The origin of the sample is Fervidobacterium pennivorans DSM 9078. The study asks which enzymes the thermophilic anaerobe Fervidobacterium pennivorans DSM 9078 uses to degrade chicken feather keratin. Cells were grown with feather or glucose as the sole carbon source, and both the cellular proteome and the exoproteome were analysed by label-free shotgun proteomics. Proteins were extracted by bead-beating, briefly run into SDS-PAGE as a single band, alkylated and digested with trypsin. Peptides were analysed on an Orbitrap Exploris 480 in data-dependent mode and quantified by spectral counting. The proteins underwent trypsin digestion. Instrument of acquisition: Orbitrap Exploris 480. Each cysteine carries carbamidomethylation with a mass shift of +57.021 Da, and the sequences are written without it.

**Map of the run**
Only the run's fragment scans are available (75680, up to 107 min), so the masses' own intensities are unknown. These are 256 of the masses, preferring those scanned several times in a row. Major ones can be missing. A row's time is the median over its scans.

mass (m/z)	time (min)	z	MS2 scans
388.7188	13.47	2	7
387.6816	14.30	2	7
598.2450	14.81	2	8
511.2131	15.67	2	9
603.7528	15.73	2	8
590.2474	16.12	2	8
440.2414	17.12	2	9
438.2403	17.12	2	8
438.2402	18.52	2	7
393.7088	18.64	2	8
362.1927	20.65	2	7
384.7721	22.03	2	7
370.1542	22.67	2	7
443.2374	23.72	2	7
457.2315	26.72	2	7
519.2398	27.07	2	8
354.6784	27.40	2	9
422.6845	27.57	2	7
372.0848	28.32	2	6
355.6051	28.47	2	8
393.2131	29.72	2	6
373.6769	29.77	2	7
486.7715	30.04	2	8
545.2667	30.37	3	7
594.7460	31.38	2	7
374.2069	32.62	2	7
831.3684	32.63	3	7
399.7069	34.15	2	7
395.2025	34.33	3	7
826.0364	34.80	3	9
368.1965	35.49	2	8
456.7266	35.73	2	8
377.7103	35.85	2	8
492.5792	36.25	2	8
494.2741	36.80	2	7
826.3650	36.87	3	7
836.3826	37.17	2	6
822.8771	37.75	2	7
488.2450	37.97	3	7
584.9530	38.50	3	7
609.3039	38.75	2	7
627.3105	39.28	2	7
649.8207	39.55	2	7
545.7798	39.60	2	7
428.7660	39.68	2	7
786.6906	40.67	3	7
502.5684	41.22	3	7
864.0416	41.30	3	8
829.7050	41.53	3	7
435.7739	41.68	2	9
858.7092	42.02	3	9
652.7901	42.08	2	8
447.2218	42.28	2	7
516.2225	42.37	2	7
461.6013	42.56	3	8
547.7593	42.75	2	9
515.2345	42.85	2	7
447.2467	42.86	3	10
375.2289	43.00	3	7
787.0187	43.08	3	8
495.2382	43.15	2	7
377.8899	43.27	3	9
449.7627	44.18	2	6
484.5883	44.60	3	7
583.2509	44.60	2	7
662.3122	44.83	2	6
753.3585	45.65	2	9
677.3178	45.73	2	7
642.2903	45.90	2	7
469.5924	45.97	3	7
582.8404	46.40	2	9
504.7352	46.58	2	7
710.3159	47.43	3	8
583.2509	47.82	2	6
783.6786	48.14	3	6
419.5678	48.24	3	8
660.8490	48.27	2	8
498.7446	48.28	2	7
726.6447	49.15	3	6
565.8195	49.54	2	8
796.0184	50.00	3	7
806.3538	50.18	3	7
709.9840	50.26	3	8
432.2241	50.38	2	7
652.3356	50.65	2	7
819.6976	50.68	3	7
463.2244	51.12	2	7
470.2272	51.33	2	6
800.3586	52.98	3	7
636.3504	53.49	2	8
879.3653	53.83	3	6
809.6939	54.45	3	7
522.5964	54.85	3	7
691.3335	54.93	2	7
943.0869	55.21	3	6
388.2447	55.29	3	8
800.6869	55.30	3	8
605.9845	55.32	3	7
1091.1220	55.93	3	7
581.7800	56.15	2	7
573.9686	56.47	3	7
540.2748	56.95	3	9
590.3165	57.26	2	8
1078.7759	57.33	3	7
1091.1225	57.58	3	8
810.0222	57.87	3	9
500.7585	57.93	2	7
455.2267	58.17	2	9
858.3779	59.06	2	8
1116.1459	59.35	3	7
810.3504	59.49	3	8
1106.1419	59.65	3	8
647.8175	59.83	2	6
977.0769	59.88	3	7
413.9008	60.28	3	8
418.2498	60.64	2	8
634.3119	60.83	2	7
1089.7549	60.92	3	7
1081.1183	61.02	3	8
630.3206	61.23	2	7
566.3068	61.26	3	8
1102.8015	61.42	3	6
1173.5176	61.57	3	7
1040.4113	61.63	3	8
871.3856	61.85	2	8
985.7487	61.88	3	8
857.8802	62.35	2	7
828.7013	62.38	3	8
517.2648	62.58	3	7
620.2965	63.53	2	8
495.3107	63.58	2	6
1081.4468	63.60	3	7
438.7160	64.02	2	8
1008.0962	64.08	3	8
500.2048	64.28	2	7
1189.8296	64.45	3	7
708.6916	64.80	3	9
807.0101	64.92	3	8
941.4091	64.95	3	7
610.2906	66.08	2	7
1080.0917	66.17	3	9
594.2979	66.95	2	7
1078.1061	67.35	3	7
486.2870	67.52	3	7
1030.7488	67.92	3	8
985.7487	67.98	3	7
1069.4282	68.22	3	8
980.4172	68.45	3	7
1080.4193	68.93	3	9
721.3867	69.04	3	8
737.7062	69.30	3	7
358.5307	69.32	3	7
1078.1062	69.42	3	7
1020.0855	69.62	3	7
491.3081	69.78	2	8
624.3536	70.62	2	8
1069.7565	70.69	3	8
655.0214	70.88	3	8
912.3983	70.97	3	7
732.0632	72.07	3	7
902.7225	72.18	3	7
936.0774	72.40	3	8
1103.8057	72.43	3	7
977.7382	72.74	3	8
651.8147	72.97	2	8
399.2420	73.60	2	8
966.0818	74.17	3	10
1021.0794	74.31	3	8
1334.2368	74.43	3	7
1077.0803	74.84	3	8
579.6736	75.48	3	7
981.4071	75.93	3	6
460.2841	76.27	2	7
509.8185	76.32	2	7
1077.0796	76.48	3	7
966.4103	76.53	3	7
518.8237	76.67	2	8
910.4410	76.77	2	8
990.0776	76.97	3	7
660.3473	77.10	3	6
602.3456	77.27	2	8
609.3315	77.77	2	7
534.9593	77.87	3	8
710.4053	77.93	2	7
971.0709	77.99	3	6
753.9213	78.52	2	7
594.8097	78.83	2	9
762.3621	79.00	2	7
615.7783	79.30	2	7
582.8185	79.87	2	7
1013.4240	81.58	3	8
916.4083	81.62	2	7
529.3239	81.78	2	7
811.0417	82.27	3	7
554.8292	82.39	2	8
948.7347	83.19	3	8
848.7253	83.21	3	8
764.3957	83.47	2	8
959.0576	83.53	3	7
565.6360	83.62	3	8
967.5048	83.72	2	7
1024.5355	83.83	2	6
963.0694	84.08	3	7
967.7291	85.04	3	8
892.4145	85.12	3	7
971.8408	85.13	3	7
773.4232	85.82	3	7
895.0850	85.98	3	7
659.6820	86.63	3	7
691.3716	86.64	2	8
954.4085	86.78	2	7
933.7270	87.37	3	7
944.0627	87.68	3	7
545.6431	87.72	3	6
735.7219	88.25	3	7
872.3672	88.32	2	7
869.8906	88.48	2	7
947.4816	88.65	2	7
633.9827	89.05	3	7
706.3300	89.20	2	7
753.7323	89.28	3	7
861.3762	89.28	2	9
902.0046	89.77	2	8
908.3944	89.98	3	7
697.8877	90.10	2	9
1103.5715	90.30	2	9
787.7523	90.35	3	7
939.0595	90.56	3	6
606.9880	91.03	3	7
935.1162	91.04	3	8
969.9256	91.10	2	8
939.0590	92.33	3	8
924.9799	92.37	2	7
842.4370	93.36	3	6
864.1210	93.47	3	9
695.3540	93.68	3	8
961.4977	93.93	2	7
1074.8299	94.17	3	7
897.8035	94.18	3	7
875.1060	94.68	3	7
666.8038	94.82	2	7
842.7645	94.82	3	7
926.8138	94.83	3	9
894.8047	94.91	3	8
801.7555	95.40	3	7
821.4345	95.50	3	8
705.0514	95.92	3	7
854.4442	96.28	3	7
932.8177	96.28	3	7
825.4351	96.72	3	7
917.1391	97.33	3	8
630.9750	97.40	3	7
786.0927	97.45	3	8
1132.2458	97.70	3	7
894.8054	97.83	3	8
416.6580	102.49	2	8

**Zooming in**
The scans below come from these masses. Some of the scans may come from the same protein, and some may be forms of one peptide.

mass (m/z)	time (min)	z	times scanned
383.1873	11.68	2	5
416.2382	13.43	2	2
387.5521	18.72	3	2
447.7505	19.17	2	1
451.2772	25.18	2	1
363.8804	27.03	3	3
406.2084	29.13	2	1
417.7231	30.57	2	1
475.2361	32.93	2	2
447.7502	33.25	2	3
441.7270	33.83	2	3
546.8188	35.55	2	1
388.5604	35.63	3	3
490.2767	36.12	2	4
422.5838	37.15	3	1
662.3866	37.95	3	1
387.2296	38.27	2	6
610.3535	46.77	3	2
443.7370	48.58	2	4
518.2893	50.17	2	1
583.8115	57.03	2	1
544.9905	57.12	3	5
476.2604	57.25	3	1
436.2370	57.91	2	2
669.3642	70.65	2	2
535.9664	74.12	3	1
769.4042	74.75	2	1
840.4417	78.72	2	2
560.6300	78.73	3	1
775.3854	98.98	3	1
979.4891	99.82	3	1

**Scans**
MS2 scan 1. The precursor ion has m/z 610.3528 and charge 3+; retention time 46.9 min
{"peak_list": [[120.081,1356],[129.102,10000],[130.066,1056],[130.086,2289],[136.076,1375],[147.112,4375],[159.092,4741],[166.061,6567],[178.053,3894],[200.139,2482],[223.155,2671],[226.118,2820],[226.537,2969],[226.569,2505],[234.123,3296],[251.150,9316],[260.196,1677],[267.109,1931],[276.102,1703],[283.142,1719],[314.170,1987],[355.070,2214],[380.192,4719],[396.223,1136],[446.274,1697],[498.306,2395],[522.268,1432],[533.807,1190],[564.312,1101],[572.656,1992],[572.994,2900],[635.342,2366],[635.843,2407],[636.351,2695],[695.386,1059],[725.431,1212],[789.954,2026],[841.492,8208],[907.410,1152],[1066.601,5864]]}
Matches:
- IHELAAKPQPGQIWIK, probability 0.99
Source protein: L-glutamate gamma-semialdehyde dehydrogenase (Ferpe_1995, H9UEV0)
Peak assignments:
y1-H2O	129.102
y1-NH3	130.086
y1	147.112
immonium W	159.092
internal-AK	200.139
a2	223.155
internal-PQ	226.118
b2	251.150
y2	260.196
internal-HE	267.109
internal-QPG	283.142
internal-ELA	314.170
b3	380.192
internal-PGQI	396.223
y3	446.274
y9(2+)	533.807
b5	564.312
y15(3+)	572.656
y15(3+) isotope	572.994
b12(2+)	635.843
b12(2+) isotope	636.351
internal-PGQIWI	695.386
y13(2+)	725.431
y14(2+)	789.954
y7	841.492
y9	1066.601

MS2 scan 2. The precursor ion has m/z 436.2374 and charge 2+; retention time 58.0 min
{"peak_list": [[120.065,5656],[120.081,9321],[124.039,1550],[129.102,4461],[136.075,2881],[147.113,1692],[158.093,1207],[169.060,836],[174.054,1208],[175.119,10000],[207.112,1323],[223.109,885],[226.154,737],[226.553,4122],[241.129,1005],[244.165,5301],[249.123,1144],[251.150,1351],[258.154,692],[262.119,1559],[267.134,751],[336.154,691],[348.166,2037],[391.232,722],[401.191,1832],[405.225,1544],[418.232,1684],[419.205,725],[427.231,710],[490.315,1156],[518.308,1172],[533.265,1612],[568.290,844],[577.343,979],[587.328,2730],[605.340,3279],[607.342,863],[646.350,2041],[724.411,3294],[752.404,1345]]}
Matches:
- TRFISFT, probability 0.98
Source protein: L-glutamate gamma-semialdehyde dehydrogenase (Ferpe_1995, H9UEV0)
Peak assignments:
y1	120.065
immonium F	120.081
b2-NH3	241.129
y2-H2O	249.123
b2	258.154
y2	267.134
y3-H2O	336.154
b3	405.225
precursor-H2O(2+)	427.231
a4	490.315
b4	518.308
a5	577.343
b5-H2O	587.328
b5	605.340
a6	724.411
b6	752.404

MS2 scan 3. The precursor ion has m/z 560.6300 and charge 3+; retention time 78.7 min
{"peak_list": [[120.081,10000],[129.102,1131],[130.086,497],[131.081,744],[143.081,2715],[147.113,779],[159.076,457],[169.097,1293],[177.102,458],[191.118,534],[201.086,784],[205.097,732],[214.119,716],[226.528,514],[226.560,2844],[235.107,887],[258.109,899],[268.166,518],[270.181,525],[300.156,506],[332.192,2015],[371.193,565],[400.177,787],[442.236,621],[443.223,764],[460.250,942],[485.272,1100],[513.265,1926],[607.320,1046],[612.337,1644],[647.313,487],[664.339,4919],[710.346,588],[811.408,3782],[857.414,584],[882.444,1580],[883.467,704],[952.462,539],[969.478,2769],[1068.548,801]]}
Matches:
- AAAEGIVVSAFGFQGQK, probability 0.99
Source protein: L-glutamate gamma-semialdehyde dehydrogenase (Ferpe_1995, H9UEV0)
Peak assignments:
immonium F	120.081
y1-H2O	129.102
y1-NH3	130.086
internal-SA-CO	131.081
b2	143.081
y1	147.113
internal-SA	159.076
internal-FG-CO	177.102
internal-AE	201.086
internal-FG	205.097
b3	214.119
internal-AEG	258.109
internal-GIV	270.181
internal-EGI	300.156
y3	332.192
internal-AEGI	371.193
b5	400.177
y4-H2O	442.236
y4-NH3	443.223
y4	460.250
a6	485.272
b6	513.265
y5	607.320
b7	612.337
y6-NH3	647.313
y6	664.339
y7	811.408
y8	882.444
y9	969.478
y10	1068.548

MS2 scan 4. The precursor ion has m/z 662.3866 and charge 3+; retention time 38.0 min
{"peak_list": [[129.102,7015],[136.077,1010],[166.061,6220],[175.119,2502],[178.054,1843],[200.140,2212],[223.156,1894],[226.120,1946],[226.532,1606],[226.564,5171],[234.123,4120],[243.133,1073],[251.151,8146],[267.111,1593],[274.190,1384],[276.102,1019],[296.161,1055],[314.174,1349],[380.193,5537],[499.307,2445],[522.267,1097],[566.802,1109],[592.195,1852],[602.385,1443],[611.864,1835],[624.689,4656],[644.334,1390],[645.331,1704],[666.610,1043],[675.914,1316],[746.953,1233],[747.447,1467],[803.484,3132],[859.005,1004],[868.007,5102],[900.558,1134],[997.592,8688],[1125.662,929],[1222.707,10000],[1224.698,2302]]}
Against scan 1, this peptide measures about 156.10 Da heavier. Recurring here: that scan's b2 and b3. Moved by the same mass, divided by the ion's charge: scan 1's y3 to 602.385 (y4 here), y7 to 997.592 (y8 here), y9 to 1222.707 (y10 here), y9(2+) to 611.864 (y10(2+) here), y13(2+) to 803.484 (y14(2+) here).
Matches:
- IHELAAKPQPGQIWIKR, probability 0.99
Source protein: L-glutamate gamma-semialdehyde dehydrogenase (Ferpe_1995, H9UEV0)
Peak assignments:
y1	175.119
y3-NH3(2+)	200.140
a2	223.156
internal-PQ	226.120
internal-EL	243.133
b2	251.151
internal-HE	267.111
internal-ELA-H2O	296.161
internal-ELA	314.174
b3	380.193
y8(2+)	499.307
y4	602.385
y10(2+)	611.864
y11(2+)	675.914
y13(2+)	746.953
y13(2+) isotope	747.447
y14(2+)	803.484
y15-H2O(2+)	859.005
y15(2+)	868.007
y7	900.558
y8	997.592
y9	1125.662
y10	1222.707

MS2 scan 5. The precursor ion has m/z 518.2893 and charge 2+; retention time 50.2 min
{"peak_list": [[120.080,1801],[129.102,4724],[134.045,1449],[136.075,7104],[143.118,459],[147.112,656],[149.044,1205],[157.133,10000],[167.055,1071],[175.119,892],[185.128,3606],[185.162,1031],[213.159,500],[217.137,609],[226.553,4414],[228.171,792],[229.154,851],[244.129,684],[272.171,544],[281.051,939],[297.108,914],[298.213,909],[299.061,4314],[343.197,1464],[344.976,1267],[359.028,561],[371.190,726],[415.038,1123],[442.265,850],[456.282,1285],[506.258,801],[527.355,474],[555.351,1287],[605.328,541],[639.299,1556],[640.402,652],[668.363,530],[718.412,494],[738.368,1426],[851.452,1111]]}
Matches:
- AIIVKDVYD, probability 0.99
Source protein: L-glutamate gamma-semialdehyde dehydrogenase (Ferpe_1995, H9UEV0)
Peak assignments:
y1	134.045
immonium Y	136.075
a2	157.133
b2	185.128
internal-IV	213.159
internal-VK	228.171
internal-KD	244.129
y2	297.108
b3	298.213
internal-VKD	343.197
internal-VKDV	442.265
internal-IVKD	456.282
internal-KDVY	506.258
y5	639.299
b6	640.402
y6	738.368
y7	851.452

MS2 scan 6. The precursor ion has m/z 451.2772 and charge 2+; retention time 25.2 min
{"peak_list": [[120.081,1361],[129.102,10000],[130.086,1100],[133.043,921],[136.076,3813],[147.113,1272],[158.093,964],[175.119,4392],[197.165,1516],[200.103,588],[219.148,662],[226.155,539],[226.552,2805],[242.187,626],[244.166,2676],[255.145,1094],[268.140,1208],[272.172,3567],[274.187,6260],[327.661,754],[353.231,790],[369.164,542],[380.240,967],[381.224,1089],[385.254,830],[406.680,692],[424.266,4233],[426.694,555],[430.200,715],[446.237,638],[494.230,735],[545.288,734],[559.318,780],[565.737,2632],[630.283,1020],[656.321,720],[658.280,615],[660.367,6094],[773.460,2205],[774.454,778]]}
Matches:
- KITIGDVR, probability 0.99
Source protein: L-glutamate gamma-semialdehyde dehydrogenase (Ferpe_1995, H9UEV0)
Peak assignments:
y1-NH3	158.093
y1	175.119
b2	242.187
y2	274.187
y4	446.237
y5	559.318
y6	660.367
y7	773.460

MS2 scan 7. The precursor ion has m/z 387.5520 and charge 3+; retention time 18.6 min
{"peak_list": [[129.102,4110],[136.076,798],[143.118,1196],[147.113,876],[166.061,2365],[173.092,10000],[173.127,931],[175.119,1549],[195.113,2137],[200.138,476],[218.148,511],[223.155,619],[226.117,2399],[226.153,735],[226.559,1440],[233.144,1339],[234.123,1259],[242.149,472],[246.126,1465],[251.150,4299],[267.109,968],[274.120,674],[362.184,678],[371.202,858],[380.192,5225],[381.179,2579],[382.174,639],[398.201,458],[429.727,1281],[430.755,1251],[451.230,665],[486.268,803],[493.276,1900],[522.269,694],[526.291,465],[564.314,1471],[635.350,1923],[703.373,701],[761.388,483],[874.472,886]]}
Against scan 1, this peptide measures about 668.40 Da lighter. Recurring here: that scan's b2, b3 and b5. Shifted by that mass: that scan's y7 to 173.092 (y2 here), y9 to 398.201 (y4 here).
Matches:
- IHELAAKPQPG, probability 0.99
Source protein: L-glutamate gamma-semialdehyde dehydrogenase (Ferpe_1995, H9UEV0)
Peak assignments:
y2	173.092
internal-AK	200.138
a2	223.155
internal-PQ	226.117
internal-KP	226.153
b2	251.150
internal-HE	267.109
b3-H2O	362.184
b3	380.192
y4-NH3	381.179
y4	398.201
b8(2+)	430.755
internal-HELA	451.230
b9-NH3(2+)	486.268
b4	493.276
b5	564.314
b6	635.350

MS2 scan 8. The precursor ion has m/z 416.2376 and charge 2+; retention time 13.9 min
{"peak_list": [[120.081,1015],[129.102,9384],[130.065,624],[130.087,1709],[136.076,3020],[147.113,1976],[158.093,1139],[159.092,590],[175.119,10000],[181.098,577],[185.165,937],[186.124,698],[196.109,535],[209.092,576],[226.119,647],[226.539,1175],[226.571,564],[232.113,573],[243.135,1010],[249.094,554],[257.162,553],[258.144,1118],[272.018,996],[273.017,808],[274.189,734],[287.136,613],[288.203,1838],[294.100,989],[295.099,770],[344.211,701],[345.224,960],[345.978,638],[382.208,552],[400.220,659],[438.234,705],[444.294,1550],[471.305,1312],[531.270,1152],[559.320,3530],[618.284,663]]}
Matches:
- GSKDVGLR, probability 0.99
Source protein: L-glutamate gamma-semialdehyde dehydrogenase (Ferpe_1995, H9UEV0)
Peak assignments:
y1-NH3	158.093
y1	175.119
y2	288.203
y6(2+)	344.211
y3	345.224
internal-KDVG	400.220
y4	444.294
y5	559.320

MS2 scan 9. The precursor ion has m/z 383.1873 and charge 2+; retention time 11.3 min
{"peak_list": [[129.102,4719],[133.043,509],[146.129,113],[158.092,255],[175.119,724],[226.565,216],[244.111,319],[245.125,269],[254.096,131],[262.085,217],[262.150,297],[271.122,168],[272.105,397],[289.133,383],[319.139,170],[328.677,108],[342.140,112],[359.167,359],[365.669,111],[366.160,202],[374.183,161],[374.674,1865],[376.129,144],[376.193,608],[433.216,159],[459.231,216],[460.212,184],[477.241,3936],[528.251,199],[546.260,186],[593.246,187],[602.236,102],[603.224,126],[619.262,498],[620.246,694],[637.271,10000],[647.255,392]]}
Matches:
- KCSAGSR, probability 0.95
Source protein: L-glutamate gamma-semialdehyde dehydrogenase (Ferpe_1995, H9UEV0)
Peak assignments:
immonium C(cam)	133.043
y1-NH3	158.092
y1	175.119
y2-NH3	245.125
y2	262.150
b2-H2O	271.122
b2-NH3	272.105
b2	289.133
y6(2+)	319.139
precursor-H2O(2+)	374.183
precursor-NH3(2+)	374.674
internal-CSAG	376.129
y5-H2O	459.231
y5-NH3	460.212
y5	477.241
y6-H2O	619.262
y6-NH3	620.246
y6	637.271

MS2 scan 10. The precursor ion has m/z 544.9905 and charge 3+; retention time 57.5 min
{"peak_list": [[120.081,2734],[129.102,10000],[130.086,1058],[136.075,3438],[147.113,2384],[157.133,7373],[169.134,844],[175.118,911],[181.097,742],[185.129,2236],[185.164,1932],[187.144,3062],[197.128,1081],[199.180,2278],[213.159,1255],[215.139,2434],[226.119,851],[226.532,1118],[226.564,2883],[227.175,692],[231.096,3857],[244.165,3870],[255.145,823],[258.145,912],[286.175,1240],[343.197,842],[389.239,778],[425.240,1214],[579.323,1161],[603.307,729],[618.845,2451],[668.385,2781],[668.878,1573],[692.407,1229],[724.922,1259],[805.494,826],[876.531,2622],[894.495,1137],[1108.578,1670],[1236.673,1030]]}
Against scan 5, the neutral mass is about 597.39 Da heavier. The peaks in common include that scan's b2. Moved by the same mass: that scan's y2 to 894.495 (y7 here), y5 to 1236.673 (y10 here).
Matches:
- AIIVKDVYDKVIEK, probability 0.99
Source protein: L-glutamate gamma-semialdehyde dehydrogenase (Ferpe_1995, H9UEV0)
Peak assignments:
y1-H2O	129.102
y1-NH3	130.086
immonium Y	136.075
y1	147.113
a2	157.133
b2	185.129
y2-H2O	258.145
internal-VKD	343.197
y3	389.239
y10(2+)	618.845
y11(2+)	668.385
y12(2+)	724.922
y7	894.495
y9	1108.578
y10	1236.673

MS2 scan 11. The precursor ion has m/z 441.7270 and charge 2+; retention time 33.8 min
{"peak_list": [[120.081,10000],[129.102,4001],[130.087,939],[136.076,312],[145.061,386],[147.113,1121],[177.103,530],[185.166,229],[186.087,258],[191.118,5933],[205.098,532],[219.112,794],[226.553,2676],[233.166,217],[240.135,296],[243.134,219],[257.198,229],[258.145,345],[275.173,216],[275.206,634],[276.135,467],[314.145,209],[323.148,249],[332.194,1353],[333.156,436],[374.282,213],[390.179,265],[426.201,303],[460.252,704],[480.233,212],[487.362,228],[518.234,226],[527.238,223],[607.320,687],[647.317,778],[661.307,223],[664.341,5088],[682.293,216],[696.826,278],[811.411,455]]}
Compared with scan 3, the neutral mass is about 797.43 Da lighter. The peaks in common include scan 3's y1, y3, y4, y5, y6 and y7.
Matches:
- AFGFQGQK, probability 0.99
Source protein: L-glutamate gamma-semialdehyde dehydrogenase (Ferpe_1995, H9UEV0)
Peak assignments:
immonium F	120.081
y1-H2O	129.102
y1-NH3	130.087
y1	147.113
internal-FG-CO	177.103
internal-QG	186.087
a2	191.118
internal-FG	205.098
b2	219.112
y2-NH3	258.145
y2	275.173
b3	276.135
internal-QGQ	314.145
y3	332.194
internal-GFQ	333.156
internal-GFQG	390.179
y4	460.252
y5	607.320
y6-NH3	647.317
y6	664.341
y7	811.411

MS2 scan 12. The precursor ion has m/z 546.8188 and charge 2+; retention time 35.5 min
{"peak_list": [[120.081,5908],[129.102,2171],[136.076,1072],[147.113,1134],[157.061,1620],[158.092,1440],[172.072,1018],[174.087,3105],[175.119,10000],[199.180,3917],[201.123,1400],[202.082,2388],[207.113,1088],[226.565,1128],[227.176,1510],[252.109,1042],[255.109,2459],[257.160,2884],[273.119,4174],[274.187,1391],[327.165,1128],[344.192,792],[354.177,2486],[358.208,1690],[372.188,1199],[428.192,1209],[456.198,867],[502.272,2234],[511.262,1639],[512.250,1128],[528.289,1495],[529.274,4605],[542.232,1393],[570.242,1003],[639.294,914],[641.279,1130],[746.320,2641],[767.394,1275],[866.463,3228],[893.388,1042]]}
Matches:
- IIVKDVYDK, probability 0.80
Source protein: L-glutamate gamma-semialdehyde dehydrogenase (Ferpe_1995, H9UEV0), if the peptide is right
Peak assignments:
y1-H2O	129.102
immonium Y	136.076
y1	147.113
a2	199.180
b2	227.176
y5	639.294
y6	767.394
y7	866.463

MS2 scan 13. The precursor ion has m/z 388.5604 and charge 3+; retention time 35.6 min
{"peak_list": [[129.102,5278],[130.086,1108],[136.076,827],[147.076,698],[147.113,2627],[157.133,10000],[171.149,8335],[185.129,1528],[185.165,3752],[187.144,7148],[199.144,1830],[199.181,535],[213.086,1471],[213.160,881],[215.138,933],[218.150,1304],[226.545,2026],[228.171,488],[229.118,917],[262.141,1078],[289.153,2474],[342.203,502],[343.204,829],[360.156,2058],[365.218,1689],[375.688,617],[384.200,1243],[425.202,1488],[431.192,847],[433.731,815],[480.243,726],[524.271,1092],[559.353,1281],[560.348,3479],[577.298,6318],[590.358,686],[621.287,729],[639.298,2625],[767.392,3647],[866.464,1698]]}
Against scan 5, this peptide measures about 128.10 Da heavier. The peaks in common include scan 5's b2. Moved by the same mass: scan 5's y1 to 262.141 (y2 here), y2 to 425.202 (y3 here), y5 to 767.392 (y6 here), y6 to 866.464 (y7 here).
Matches:
- AIIVKDVYDK, probability 0.99
Source protein: L-glutamate gamma-semialdehyde dehydrogenase (Ferpe_1995, H9UEV0)
Peak assignments:
y1-H2O	129.102
y1-NH3	130.086
immonium Y	136.076
y1	147.113
a2	157.133
b2	185.129
y2	262.141
y6-NH3(2+)	375.688
y6(2+)	384.200
y3	425.202
y7(2+)	433.731
y4	524.271
y5-H2O	621.287
y5	639.298
y6	767.392
y7	866.464

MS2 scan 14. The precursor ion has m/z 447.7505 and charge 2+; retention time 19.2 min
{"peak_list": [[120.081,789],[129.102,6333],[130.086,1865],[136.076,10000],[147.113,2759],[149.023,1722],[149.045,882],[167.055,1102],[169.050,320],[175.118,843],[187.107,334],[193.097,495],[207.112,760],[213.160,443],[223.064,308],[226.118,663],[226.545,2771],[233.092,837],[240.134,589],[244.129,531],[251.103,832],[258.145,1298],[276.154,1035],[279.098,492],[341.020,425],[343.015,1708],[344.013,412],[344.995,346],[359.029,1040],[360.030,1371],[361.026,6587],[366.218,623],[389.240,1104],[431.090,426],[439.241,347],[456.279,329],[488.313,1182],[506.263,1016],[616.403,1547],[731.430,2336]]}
Matches:
- YDKVIEK, probability 0.99
Source protein: L-glutamate gamma-semialdehyde dehydrogenase (Ferpe_1995, H9UEV0)
Peak assignments:
y1-H2O	129.102
y1-NH3	130.086
immonium Y	136.076
y1	147.113
internal-VI	213.160
internal-DK	244.129
a2	251.103
y2-H2O	258.145
y2	276.154
b2	279.098
y6(2+)	366.218
y3	389.240
precursor-NH3(2+)	439.241
internal-DKVI	456.279
y4	488.313
b4	506.263
y5	616.403
y6	731.430

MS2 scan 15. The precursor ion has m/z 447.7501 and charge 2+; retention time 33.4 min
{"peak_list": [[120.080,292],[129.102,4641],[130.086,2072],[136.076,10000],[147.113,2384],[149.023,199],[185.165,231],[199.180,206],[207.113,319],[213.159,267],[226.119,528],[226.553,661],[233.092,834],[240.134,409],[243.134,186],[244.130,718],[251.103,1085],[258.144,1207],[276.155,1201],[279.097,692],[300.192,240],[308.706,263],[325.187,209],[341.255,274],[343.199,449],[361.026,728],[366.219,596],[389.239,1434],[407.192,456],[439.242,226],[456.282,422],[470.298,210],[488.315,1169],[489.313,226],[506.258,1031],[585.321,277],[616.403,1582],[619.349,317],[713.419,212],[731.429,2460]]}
The same precursor as scan 14, but 14 min later. The peaks in common include scan 14's b2, b4, y1, y2, y3, y5, y6 and y6(2+).
Matches:
- YDKVIEK, probability 0.99
Source protein: L-glutamate gamma-semialdehyde dehydrogenase (Ferpe_1995, H9UEV0)
Peak assignments:
y1-H2O	129.102
y1-NH3	130.086
immonium Y	136.076
y1	147.113
internal-VI-CO	185.165
internal-VI	213.159
internal-IE	243.134
internal-DK	244.130
a2	251.103
y2-H2O	258.144
y2	276.155
b2	279.097
y5-NH3(2+)	300.192
y5(2+)	308.706
internal-KVI	341.255
internal-DKV	343.199
y6(2+)	366.219
y3	389.239
b3	407.192
precursor-NH3(2+)	439.242
internal-DKVI	456.282
y4-H2O	470.298
b4	506.258
y5	616.403
b5	619.349
y6-H2O	713.419
y6	731.429

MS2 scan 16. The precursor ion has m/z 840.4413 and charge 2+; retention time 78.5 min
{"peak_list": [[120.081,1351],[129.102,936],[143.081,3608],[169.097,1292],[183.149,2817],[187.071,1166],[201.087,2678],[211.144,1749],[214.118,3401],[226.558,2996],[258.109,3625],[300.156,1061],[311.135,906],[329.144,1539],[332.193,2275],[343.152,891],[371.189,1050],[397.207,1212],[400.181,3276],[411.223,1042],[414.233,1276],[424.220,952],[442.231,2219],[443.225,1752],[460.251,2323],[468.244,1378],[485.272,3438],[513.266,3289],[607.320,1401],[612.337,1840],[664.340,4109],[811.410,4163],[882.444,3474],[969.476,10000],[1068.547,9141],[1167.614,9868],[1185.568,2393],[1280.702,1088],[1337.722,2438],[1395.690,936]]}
Same neutral mass as scan 3, at another charge and at about the same time. The peaks in common include scan 3's y3, y4, y5, y6, y7, y8, y9 and y10.
Matches:
- AAAEGIVVSAFGFQGQK, probability 0.99
Source protein: L-glutamate gamma-semialdehyde dehydrogenase (Ferpe_1995, H9UEV0)
Peak assignments:
immonium F	120.081
y1-H2O	129.102
b2	143.081
internal-EG	187.071
internal-AE	201.087
b3	214.118
internal-AEG	258.109
internal-EGI	300.156
internal-AAEG	329.144
y3	332.193
b5	400.181
y4-NH3	443.225
y4	460.251
a6	485.272
b6	513.266
y5	607.320
b7	612.337
y6	664.340
y7	811.410
y8	882.444
y9	969.476
y10	1068.547
y11	1167.614
y12	1280.702
y13	1337.722

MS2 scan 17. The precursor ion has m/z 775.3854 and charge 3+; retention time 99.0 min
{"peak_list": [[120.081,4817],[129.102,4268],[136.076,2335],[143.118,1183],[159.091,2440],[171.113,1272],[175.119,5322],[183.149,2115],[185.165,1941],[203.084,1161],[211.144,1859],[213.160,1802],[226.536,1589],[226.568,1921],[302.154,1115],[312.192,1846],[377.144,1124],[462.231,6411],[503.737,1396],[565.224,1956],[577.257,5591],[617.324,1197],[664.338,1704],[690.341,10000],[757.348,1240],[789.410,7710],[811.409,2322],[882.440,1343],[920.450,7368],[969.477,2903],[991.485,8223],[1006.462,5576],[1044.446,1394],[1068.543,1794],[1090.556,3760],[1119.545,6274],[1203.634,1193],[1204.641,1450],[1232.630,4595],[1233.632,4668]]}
Against scan 3, this peptide measures about 644.27 Da heavier. Recurring here: scan 3's y6, y7, y8, y9 and y10. Shifted by that mass: scan 3's b5 to 1044.446 (b11 here).
Matches:
- ETADLDAAAEGIVVSAFGFQGQK, probability 0.90
Source protein: L-glutamate gamma-semialdehyde dehydrogenase (Ferpe_1995, H9UEV0)
Peak assignments:
immonium F	120.081
y1-H2O	129.102
y6	664.338
y7	811.409
y8	882.440
y9	969.477
b11	1044.446
y10	1068.543

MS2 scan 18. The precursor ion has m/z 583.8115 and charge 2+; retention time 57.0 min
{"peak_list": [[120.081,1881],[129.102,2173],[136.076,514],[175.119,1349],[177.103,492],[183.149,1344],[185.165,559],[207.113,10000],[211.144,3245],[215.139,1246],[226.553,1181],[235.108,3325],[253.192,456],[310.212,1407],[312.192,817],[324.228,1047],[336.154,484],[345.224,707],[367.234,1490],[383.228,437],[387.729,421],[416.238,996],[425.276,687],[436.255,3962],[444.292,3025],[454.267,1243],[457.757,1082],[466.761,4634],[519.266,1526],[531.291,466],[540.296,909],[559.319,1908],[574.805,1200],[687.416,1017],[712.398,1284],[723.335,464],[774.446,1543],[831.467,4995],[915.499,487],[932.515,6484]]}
Compared with scan 8, this peptide measures about 335.15 Da heavier. Shared peaks include scan 8's y1, y3, y4 and y5.
Matches:
- SFTGSKDVGLR, probability 0.99
Source protein: L-glutamate gamma-semialdehyde dehydrogenase (Ferpe_1995, H9UEV0)
Peak assignments:
immonium F	120.081
y1	175.119
a2	207.113
b2	235.108
b3	336.154
y3	345.224
y7(2+)	387.729
y8(2+)	416.238
y4	444.292
y9-H2O(2+)	457.757
y9(2+)	466.761
y10-H2O(2+)	531.291
y10(2+)	540.296
y5	559.319
precursor-H2O(2+)	574.805
y6	687.416
b7	723.335
y7	774.446
y8	831.467
y9	932.515

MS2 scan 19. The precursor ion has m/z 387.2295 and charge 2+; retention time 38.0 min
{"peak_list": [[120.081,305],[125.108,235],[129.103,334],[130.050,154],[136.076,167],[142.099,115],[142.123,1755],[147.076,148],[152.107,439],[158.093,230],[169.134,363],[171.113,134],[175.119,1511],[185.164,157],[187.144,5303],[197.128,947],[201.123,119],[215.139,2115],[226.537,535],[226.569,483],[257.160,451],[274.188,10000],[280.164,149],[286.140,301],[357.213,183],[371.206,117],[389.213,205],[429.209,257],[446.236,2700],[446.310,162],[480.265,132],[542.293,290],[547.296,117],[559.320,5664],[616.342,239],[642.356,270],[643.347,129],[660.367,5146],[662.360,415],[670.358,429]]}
Relative to scan 6, the neutral mass is about 128.10 Da lighter. Recurring here: that scan's y1, y2, y4, y5 and y6.
Matches:
- ITIGDVR, probability 0.99
Source protein: L-glutamate gamma-semialdehyde dehydrogenase (Ferpe_1995, H9UEV0)
Peak assignments:
y1-NH3	158.093
internal-IG	171.113
y1	175.119
a2	187.144
b2-H2O	197.128
b2	215.139
y2-NH3	257.160
y2	274.188
y5(2+)	280.164
internal-IGD	286.140
y3-H2O	371.206
y3	389.213
y4-NH3	429.209
y4	446.236
y5-NH3	542.293
y5	559.320
y6-H2O	642.356
y6-NH3	643.347
y6	660.367

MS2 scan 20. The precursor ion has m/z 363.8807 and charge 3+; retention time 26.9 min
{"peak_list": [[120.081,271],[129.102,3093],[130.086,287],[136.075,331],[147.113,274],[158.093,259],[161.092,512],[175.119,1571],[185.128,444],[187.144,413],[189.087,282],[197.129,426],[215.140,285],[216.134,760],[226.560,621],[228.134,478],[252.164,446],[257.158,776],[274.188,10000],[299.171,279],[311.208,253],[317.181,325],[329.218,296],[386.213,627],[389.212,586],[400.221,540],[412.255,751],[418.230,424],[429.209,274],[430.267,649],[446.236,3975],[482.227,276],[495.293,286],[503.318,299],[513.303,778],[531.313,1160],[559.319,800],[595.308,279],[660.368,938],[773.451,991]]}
Compared with scan 6, this peptide measures about 188.08 Da heavier. The peaks in common include that scan's y1, y2, y4, y5, y6 and y7. Shifted by that mass: that scan's b2 to 430.267 (b4 here).
Matches:
- TSKITIGDVR, probability 0.99
Source protein: L-glutamate gamma-semialdehyde dehydrogenase (Ferpe_1995, H9UEV0)
Peak assignments:
y1-NH3	158.093
a2	161.092
y1	175.119
internal-IT-CO	187.144
b2	189.087
internal-IT-H2O	197.129
internal-IT	215.140
internal-SK	216.134
y2-NH3	257.158
y2	274.188
b3-H2O	299.171
internal-SKI-H2O	311.208
b3	317.181
internal-SKI	329.218
y3	389.212
b4-H2O	412.255
y4-NH3	429.209
b4	430.267
y4	446.236
a5	503.318
b5-H2O	513.303
b5	531.313
y5	559.319
y6	660.368
y7	773.451

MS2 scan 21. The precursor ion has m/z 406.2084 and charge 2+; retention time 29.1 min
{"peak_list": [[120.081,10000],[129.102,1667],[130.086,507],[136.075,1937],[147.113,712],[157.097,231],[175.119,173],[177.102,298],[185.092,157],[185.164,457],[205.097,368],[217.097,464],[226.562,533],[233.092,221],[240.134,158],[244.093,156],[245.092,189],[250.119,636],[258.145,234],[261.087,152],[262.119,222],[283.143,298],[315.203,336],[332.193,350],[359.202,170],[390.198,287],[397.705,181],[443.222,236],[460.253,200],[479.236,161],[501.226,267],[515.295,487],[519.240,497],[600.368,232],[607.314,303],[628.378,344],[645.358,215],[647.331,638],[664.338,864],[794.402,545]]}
Against scan 11, this peptide measures about 71.04 Da lighter. Recurring here: that scan's y1, y3, y4, y5 and y6. Moved by the same mass: that scan's b3 to 205.097 (b2 here).
Matches:
- FGFQGQK, probability 0.99
Source protein: L-glutamate gamma-semialdehyde dehydrogenase (Ferpe_1995, H9UEV0)
Peak assignments:
immonium F	120.081
y1-H2O	129.102
y1-NH3	130.086
y1	147.113
a2	177.102
b2	205.097
y2-NH3	258.145
y3	332.193
y4-NH3	443.222
y4	460.253
b5-H2O	519.240
y5	607.314
y6	664.338

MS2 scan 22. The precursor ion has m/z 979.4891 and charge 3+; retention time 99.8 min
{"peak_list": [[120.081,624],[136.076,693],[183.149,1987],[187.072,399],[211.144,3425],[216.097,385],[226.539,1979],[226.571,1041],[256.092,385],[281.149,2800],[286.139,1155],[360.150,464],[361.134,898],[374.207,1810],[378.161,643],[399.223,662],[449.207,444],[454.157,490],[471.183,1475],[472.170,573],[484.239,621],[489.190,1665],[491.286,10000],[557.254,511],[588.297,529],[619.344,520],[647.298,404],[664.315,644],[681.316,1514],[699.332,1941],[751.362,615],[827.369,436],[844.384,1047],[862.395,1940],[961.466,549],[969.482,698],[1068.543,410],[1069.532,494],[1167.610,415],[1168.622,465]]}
Compared with scan 16, the neutral mass is about 1256.58 Da heavier. The peaks in common include scan 16's y9, y10 and y11.
Matches:
- DAVIVDETADLDAAAEGIVVSAFGFQGQK, probability 0.60
Source protein: L-glutamate gamma-semialdehyde dehydrogenase (Ferpe_1995, H9UEV0), if the peptide is right
Peak assignments:
immonium F	120.081
b2	187.072
b3	286.139
b4	399.223
y9	969.482
y10	1068.543
y11	1167.610
y11 isotope	1168.622

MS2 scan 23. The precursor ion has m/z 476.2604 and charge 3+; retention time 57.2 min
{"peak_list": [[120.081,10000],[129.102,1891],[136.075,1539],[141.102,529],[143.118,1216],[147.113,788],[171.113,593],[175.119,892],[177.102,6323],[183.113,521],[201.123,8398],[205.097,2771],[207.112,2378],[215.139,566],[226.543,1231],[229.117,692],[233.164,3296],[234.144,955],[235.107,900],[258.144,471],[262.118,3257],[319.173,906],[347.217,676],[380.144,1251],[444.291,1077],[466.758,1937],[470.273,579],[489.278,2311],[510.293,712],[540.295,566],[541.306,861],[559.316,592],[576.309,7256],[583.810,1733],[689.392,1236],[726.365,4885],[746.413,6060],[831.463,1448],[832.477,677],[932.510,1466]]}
Against scan 18, the neutral mass is about 260.15 Da heavier. Shared peaks include that scan's y1, y4, y5, y8, y9, y9(2+) and y10(2+).
Matches:
- FISFTGSKDVGLR, probability 0.99
Source protein: L-glutamate gamma-semialdehyde dehydrogenase (Ferpe_1995, H9UEV0)
Peak assignments:
immonium F	120.081
y1	175.119
a2	233.164
y4	444.291
y9(2+)	466.758
y10(2+)	540.295
y5-H2O	541.306
y5	559.316
y11(2+)	583.810
y8	831.463
y9	932.510

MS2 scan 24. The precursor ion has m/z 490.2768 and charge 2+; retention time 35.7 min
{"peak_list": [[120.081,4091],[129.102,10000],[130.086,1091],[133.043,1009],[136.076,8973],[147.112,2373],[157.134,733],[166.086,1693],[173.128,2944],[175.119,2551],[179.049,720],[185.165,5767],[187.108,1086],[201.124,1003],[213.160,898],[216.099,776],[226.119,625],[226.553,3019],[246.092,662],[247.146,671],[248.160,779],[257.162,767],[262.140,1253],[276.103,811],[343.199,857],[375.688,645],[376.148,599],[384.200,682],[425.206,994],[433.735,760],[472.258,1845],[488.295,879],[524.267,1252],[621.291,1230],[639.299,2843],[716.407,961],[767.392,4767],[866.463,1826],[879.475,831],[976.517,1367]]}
Compared with scan 13, this peptide measures about 184.12 Da lighter. The peaks in common include scan 13's y2, y3, y4, y5, y6, y6(2+), y7 and y7(2+).
Matches:
- IVKDVYDK, probability 0.99
Source protein: L-glutamate gamma-semialdehyde dehydrogenase (Ferpe_1995, H9UEV0)
Peak assignments:
y1-H2O	129.102
y1-NH3	130.086
immonium Y	136.076
y1	147.112
a2	185.165
b2	213.160
y2	262.140
internal-VKD	343.199
y6-NH3(2+)	375.688
y6(2+)	384.200
y3	425.206
y7(2+)	433.735
y4	524.267
y5-H2O	621.291
y5	639.299
y6	767.392
y7	866.463

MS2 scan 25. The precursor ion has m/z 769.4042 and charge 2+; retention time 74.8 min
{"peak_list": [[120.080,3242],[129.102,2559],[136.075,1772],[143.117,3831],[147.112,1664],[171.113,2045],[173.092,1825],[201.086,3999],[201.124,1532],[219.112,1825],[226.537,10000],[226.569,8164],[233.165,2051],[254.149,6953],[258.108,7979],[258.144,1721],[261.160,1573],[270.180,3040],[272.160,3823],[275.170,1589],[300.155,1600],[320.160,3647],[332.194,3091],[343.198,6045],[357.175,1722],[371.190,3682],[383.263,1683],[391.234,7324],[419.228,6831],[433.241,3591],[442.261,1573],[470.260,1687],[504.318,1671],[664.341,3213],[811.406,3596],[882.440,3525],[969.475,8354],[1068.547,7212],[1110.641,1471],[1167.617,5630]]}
Compared with scan 16, the neutral mass is about 142.07 Da lighter. Recurring here: scan 16's y3, y6, y7, y8, y9, y10 and y11. Moved by the same mass: that scan's b5 to 258.108 (b3 here), b6 to 371.190 (b4 here), b7 to 470.260 (b5 here).
Matches:
- AEGIVVSAFGFQGQK, probability 0.99
Source protein: L-glutamate gamma-semialdehyde dehydrogenase (Ferpe_1995, H9UEV0)
Peak assignments:
immonium F	120.080
y1-H2O	129.102
internal-GI-CO	143.117
y1	147.112
internal-GI	171.113
a2	173.092
b2	201.086
internal-AF	219.112
b3	258.108
y2-NH3	258.144
internal-GIV	270.180
y2	275.170
internal-EGI	300.155
y3	332.194
a4	343.198
b4	371.190
a5	442.261
b5	470.260
y6	664.341
y7	811.406
y8	882.440
y9	969.475
y10	1068.547
y11	1167.617

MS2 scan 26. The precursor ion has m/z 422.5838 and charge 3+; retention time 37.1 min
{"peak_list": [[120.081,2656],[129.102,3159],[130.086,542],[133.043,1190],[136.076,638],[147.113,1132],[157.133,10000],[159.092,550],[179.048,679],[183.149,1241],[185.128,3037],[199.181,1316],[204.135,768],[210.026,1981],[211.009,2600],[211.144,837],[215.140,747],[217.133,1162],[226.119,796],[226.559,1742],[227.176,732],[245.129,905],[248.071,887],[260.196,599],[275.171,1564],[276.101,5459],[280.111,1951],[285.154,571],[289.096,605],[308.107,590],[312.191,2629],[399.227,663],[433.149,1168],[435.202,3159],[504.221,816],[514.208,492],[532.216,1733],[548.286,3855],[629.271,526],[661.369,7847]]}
Matches:
- AKPQPGQIWIK, probability 0.45
Source protein: L-glutamate gamma-semialdehyde dehydrogenase (Ferpe_1995, H9UEV0), if the peptide is right
Peak assignments:
y1-H2O	129.102
y1-NH3	130.086
y1	147.113
immonium W	159.092
y2	260.196

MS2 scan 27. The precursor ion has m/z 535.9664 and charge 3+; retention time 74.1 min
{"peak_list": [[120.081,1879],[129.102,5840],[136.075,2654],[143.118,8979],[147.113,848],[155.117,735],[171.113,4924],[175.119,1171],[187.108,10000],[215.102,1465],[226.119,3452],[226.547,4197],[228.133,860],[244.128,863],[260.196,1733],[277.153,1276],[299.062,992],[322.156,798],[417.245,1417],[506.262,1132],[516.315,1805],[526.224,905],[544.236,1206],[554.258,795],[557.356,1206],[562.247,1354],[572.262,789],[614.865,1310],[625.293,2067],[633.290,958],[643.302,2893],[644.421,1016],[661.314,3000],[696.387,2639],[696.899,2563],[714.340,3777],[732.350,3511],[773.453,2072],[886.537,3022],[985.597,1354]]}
Matches:
- DVYDKVIEKVLER, probability 0.99
Source protein: L-glutamate gamma-semialdehyde dehydrogenase (Ferpe_1995, H9UEV0)
Peak assignments:
immonium Y	136.075
y1	175.119
a2	187.108
b2	215.102
y3	417.245
internal-VYDK	506.262
y4	516.315
y9(2+)	557.356
y10(2+)	614.865
y5	644.421
y11(2+)	696.387
y6	773.453
y7	886.537
y8	985.597

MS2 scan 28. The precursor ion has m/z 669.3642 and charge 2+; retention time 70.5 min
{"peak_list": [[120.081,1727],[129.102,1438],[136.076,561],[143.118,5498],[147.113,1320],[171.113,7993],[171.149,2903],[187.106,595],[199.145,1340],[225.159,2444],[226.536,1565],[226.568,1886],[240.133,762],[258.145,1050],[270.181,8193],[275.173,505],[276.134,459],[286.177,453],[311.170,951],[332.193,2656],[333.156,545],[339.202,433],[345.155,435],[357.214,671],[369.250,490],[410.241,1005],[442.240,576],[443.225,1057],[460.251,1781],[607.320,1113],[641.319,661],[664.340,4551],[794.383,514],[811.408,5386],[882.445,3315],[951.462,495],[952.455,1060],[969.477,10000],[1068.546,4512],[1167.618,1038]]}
Against scan 25, the neutral mass is about 200.08 Da lighter. The peaks in common include that scan's y2, y3, y6, y7, y8, y9, y10 and y11. Moved by the same mass: that scan's b4 to 171.113 (b2 here), b5 to 270.181 (b3 here).
Matches:
- GIVVSAFGFQGQK, probability 0.99
Source protein: L-glutamate gamma-semialdehyde dehydrogenase (Ferpe_1995, H9UEV0)
Peak assignments:
immonium F	120.081
y1-H2O	129.102
a2	143.118
y1	147.113
b2	171.113
internal-VV-CO	171.149
internal-VS	187.106
internal-VV	199.145
y2-NH3	258.145
b3	270.181
y2	275.173
internal-FQ	276.134
internal-VVS	286.177
y3	332.193
internal-GFQ	333.156
internal-VVSA	357.214
b4	369.250
y4-H2O	442.240
y4-NH3	443.225
y4	460.251
y5	607.320
y6	664.340
y7-NH3	794.383
y7	811.408
y8	882.445
y9-H2O	951.462
y9-NH3	952.455
y9	969.477
y10	1068.546
y11	1167.618

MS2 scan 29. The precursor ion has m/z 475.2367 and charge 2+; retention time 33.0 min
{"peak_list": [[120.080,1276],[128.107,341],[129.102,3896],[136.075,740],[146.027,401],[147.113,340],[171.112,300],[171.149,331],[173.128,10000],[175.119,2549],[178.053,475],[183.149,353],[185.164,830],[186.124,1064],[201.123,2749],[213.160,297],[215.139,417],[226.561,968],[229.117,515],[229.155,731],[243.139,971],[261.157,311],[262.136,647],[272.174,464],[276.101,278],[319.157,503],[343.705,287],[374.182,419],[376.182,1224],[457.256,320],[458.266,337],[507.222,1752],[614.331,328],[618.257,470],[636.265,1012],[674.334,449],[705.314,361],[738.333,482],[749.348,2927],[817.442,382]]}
Matches:
- TVLEMGGKD, probability 0.99
Source protein: L-glutamate gamma-semialdehyde dehydrogenase (Ferpe_1995, H9UEV0)
Peak assignments:
a2	173.128
internal-VL-CO	185.164
internal-GK	186.124
b2	201.123
internal-VL	213.160
y2	262.136
y3	319.157
internal-MGGK	374.182
y4	376.182
y5	507.222
y6-H2O	618.257
y6	636.265
y7	749.348

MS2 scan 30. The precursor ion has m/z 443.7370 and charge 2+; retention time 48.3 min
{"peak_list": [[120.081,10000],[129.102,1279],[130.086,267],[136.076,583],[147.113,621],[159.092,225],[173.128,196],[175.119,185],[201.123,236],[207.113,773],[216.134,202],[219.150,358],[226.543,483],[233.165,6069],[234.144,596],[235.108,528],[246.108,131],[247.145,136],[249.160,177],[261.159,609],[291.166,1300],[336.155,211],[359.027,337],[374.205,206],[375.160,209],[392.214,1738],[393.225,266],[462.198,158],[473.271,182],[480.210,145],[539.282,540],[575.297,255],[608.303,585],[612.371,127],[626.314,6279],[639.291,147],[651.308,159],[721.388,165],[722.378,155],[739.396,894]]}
Matches:
- FISFTGSK, probability 0.99
Source protein: L-glutamate gamma-semialdehyde dehydrogenase (Ferpe_1995, H9UEV0)
Peak assignments:
immonium F	120.081
y1-H2O	129.102
y1-NH3	130.086
y1	147.113
internal-IS-CO	173.128
internal-IS	201.123
internal-SF-CO	207.113
y2-H2O	216.134
a2	233.165
y2	234.144
internal-SF	235.108
internal-TGS	246.108
b2	261.159
y3	291.166
internal-SFT	336.155
y4-H2O	374.205
y4	392.214
y5	539.282
y6-H2O	608.303
y6	626.314
y7-H2O	721.388
y7-NH3	722.378
y7	739.396

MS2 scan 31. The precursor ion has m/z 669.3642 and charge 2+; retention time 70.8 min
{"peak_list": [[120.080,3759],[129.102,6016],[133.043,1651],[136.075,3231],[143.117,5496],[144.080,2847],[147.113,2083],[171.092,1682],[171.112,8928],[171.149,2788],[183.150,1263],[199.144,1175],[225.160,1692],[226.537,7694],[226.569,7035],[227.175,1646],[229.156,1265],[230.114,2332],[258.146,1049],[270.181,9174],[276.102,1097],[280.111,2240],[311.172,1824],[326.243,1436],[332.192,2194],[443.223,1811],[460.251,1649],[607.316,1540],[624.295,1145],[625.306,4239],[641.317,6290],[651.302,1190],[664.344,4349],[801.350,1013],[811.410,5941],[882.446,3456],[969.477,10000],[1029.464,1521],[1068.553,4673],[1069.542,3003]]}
The same precursor as scan 28 and at about the same time. Shared peaks include scan 28's y3, y4, y5, y6, y7, y8, y9 and y10.
Matches:
- GIVVSAFGFQGQK, probability 0.99
Source protein: L-glutamate gamma-semialdehyde dehydrogenase (Ferpe_1995, H9UEV0)
Peak assignments:
immonium F	120.080
y1-H2O	129.102
a2	143.117
y1	147.113
b2	171.112
internal-VV-CO	171.149
internal-VV	199.144
y2-NH3	258.146
b3	270.181
y3	332.192
y4-NH3	443.223
y4	460.251
y5	607.316
y6	664.344
y7	811.410
y8	882.446
y9	969.477
y10	1068.553

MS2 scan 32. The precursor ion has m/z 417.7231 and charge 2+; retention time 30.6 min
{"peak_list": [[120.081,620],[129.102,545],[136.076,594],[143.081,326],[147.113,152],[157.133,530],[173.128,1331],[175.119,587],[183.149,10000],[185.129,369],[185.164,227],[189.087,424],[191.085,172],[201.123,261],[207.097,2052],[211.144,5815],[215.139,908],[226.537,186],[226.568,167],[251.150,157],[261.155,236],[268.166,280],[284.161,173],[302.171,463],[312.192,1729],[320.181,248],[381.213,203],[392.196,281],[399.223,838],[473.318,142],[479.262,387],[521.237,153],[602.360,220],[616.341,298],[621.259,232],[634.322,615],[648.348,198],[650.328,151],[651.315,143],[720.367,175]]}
Relative to scan 29, the neutral mass is about 115.03 Da lighter. Recurring here: that scan's b2. Shifted by that mass: scan 29's y2 to 147.113 (y1 here), y4 to 261.155 (y3 here), y5 to 392.196 (y4 here), y6 to 521.237 (y5 here), y7 to 634.322 (y6 here).
Matches:
- TVLEMGGK, probability 0.90
Source protein: L-glutamate gamma-semialdehyde dehydrogenase (Ferpe_1995, H9UEV0)
Peak assignments:
y1-H2O	129.102
y1	147.113
a2	173.128
b2	201.123
y3	261.155
y4	392.196
y5	521.237
y6	634.322

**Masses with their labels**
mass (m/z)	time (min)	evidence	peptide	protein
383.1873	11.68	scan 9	KCSAGSR	L-glutamate gamma-semialdehyde dehydrogenase (H9UEV0)
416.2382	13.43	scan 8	GSKDVGLR	L-glutamate gamma-semialdehyde dehydrogenase (H9UEV0)
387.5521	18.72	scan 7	IHELAAKPQPG	L-glutamate gamma-semialdehyde dehydrogenase (H9UEV0)
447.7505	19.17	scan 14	YDKVIEK	L-glutamate gamma-semialdehyde dehydrogenase (H9UEV0)
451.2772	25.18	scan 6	KITIGDVR	L-glutamate gamma-semialdehyde dehydrogenase (H9UEV0)
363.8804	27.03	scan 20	TSKITIGDVR	L-glutamate gamma-semialdehyde dehydrogenase (H9UEV0)
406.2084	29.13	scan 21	FGFQGQK	L-glutamate gamma-semialdehyde dehydrogenase (H9UEV0)
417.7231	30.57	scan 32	TVLEMGGK	L-glutamate gamma-semialdehyde dehydrogenase (H9UEV0)
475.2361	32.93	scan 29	TVLEMGGKD	L-glutamate gamma-semialdehyde dehydrogenase (H9UEV0)
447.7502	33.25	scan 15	YDKVIEK	L-glutamate gamma-semialdehyde dehydrogenase (H9UEV0)
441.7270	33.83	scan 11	AFGFQGQK	L-glutamate gamma-semialdehyde dehydrogenase (H9UEV0)
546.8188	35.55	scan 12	IIVKDVYDK (uncertain)	L-glutamate gamma-semialdehyde dehydrogenase (H9UEV0), if the peptide is right
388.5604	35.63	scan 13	AIIVKDVYDK	L-glutamate gamma-semialdehyde dehydrogenase (H9UEV0)
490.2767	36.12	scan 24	IVKDVYDK	L-glutamate gamma-semialdehyde dehydrogenase (H9UEV0)
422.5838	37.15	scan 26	AKPQPGQIWIK (only a guess)	L-glutamate gamma-semialdehyde dehydrogenase (H9UEV0), if the peptide is right
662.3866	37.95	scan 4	IHELAAKPQPGQIWIKR	L-glutamate gamma-semialdehyde dehydrogenase (H9UEV0)
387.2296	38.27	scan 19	ITIGDVR	L-glutamate gamma-semialdehyde dehydrogenase (H9UEV0)
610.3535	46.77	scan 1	IHELAAKPQPGQIWIK	L-glutamate gamma-semialdehyde dehydrogenase (H9UEV0)
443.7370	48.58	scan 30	FISFTGSK	L-glutamate gamma-semialdehyde dehydrogenase (H9UEV0)
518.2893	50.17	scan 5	AIIVKDVYD	L-glutamate gamma-semialdehyde dehydrogenase (H9UEV0)
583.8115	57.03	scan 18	SFTGSKDVGLR	L-glutamate gamma-semialdehyde dehydrogenase (H9UEV0)
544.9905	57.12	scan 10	AIIVKDVYDKVIEK	L-glutamate gamma-semialdehyde dehydrogenase (H9UEV0)
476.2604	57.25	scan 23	FISFTGSKDVGLR	L-glutamate gamma-semialdehyde dehydrogenase (H9UEV0)
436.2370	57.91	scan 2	TRFISFT	L-glutamate gamma-semialdehyde dehydrogenase (H9UEV0)
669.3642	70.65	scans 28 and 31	GIVVSAFGFQGQK	L-glutamate gamma-semialdehyde dehydrogenase (H9UEV0)
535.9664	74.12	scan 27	DVYDKVIEKVLER	L-glutamate gamma-semialdehyde dehydrogenase (H9UEV0)
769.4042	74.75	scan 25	AEGIVVSAFGFQGQK	L-glutamate gamma-semialdehyde dehydrogenase (H9UEV0)
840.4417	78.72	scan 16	AAAEGIVVSAFGFQGQK	L-glutamate gamma-semialdehyde dehydrogenase (H9UEV0)
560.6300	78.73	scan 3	AAAEGIVVSAFGFQGQK	L-glutamate gamma-semialdehyde dehydrogenase (H9UEV0)
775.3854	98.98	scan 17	ETADLDAAAEGIVVSAFGFQGQK	L-glutamate gamma-semialdehyde dehydrogenase (H9UEV0)
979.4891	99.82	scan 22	DAVIVDETADLDAAAEGIVVSAFGFQGQK (uncertain)	L-glutamate gamma-semialdehyde dehydrogenase (H9UEV0), if the peptide is right

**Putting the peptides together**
- Scans 1, 2, 3, 4, 5, 6, 7, 8, 9, 10, 11, 13, 14, 15, 16, 17, 18, 19, 20, 21, 23, 24, 25, 27, 28, 29, 30, 31 and 32: 26 peptides of L-glutamate gamma-semialdehyde dehydrogenase (Ferpe_1995, H9UEV0). These scans cover residues 259-299 and 305-361 of its 524 residues. Scans 12, 22 and 26 may belong here too.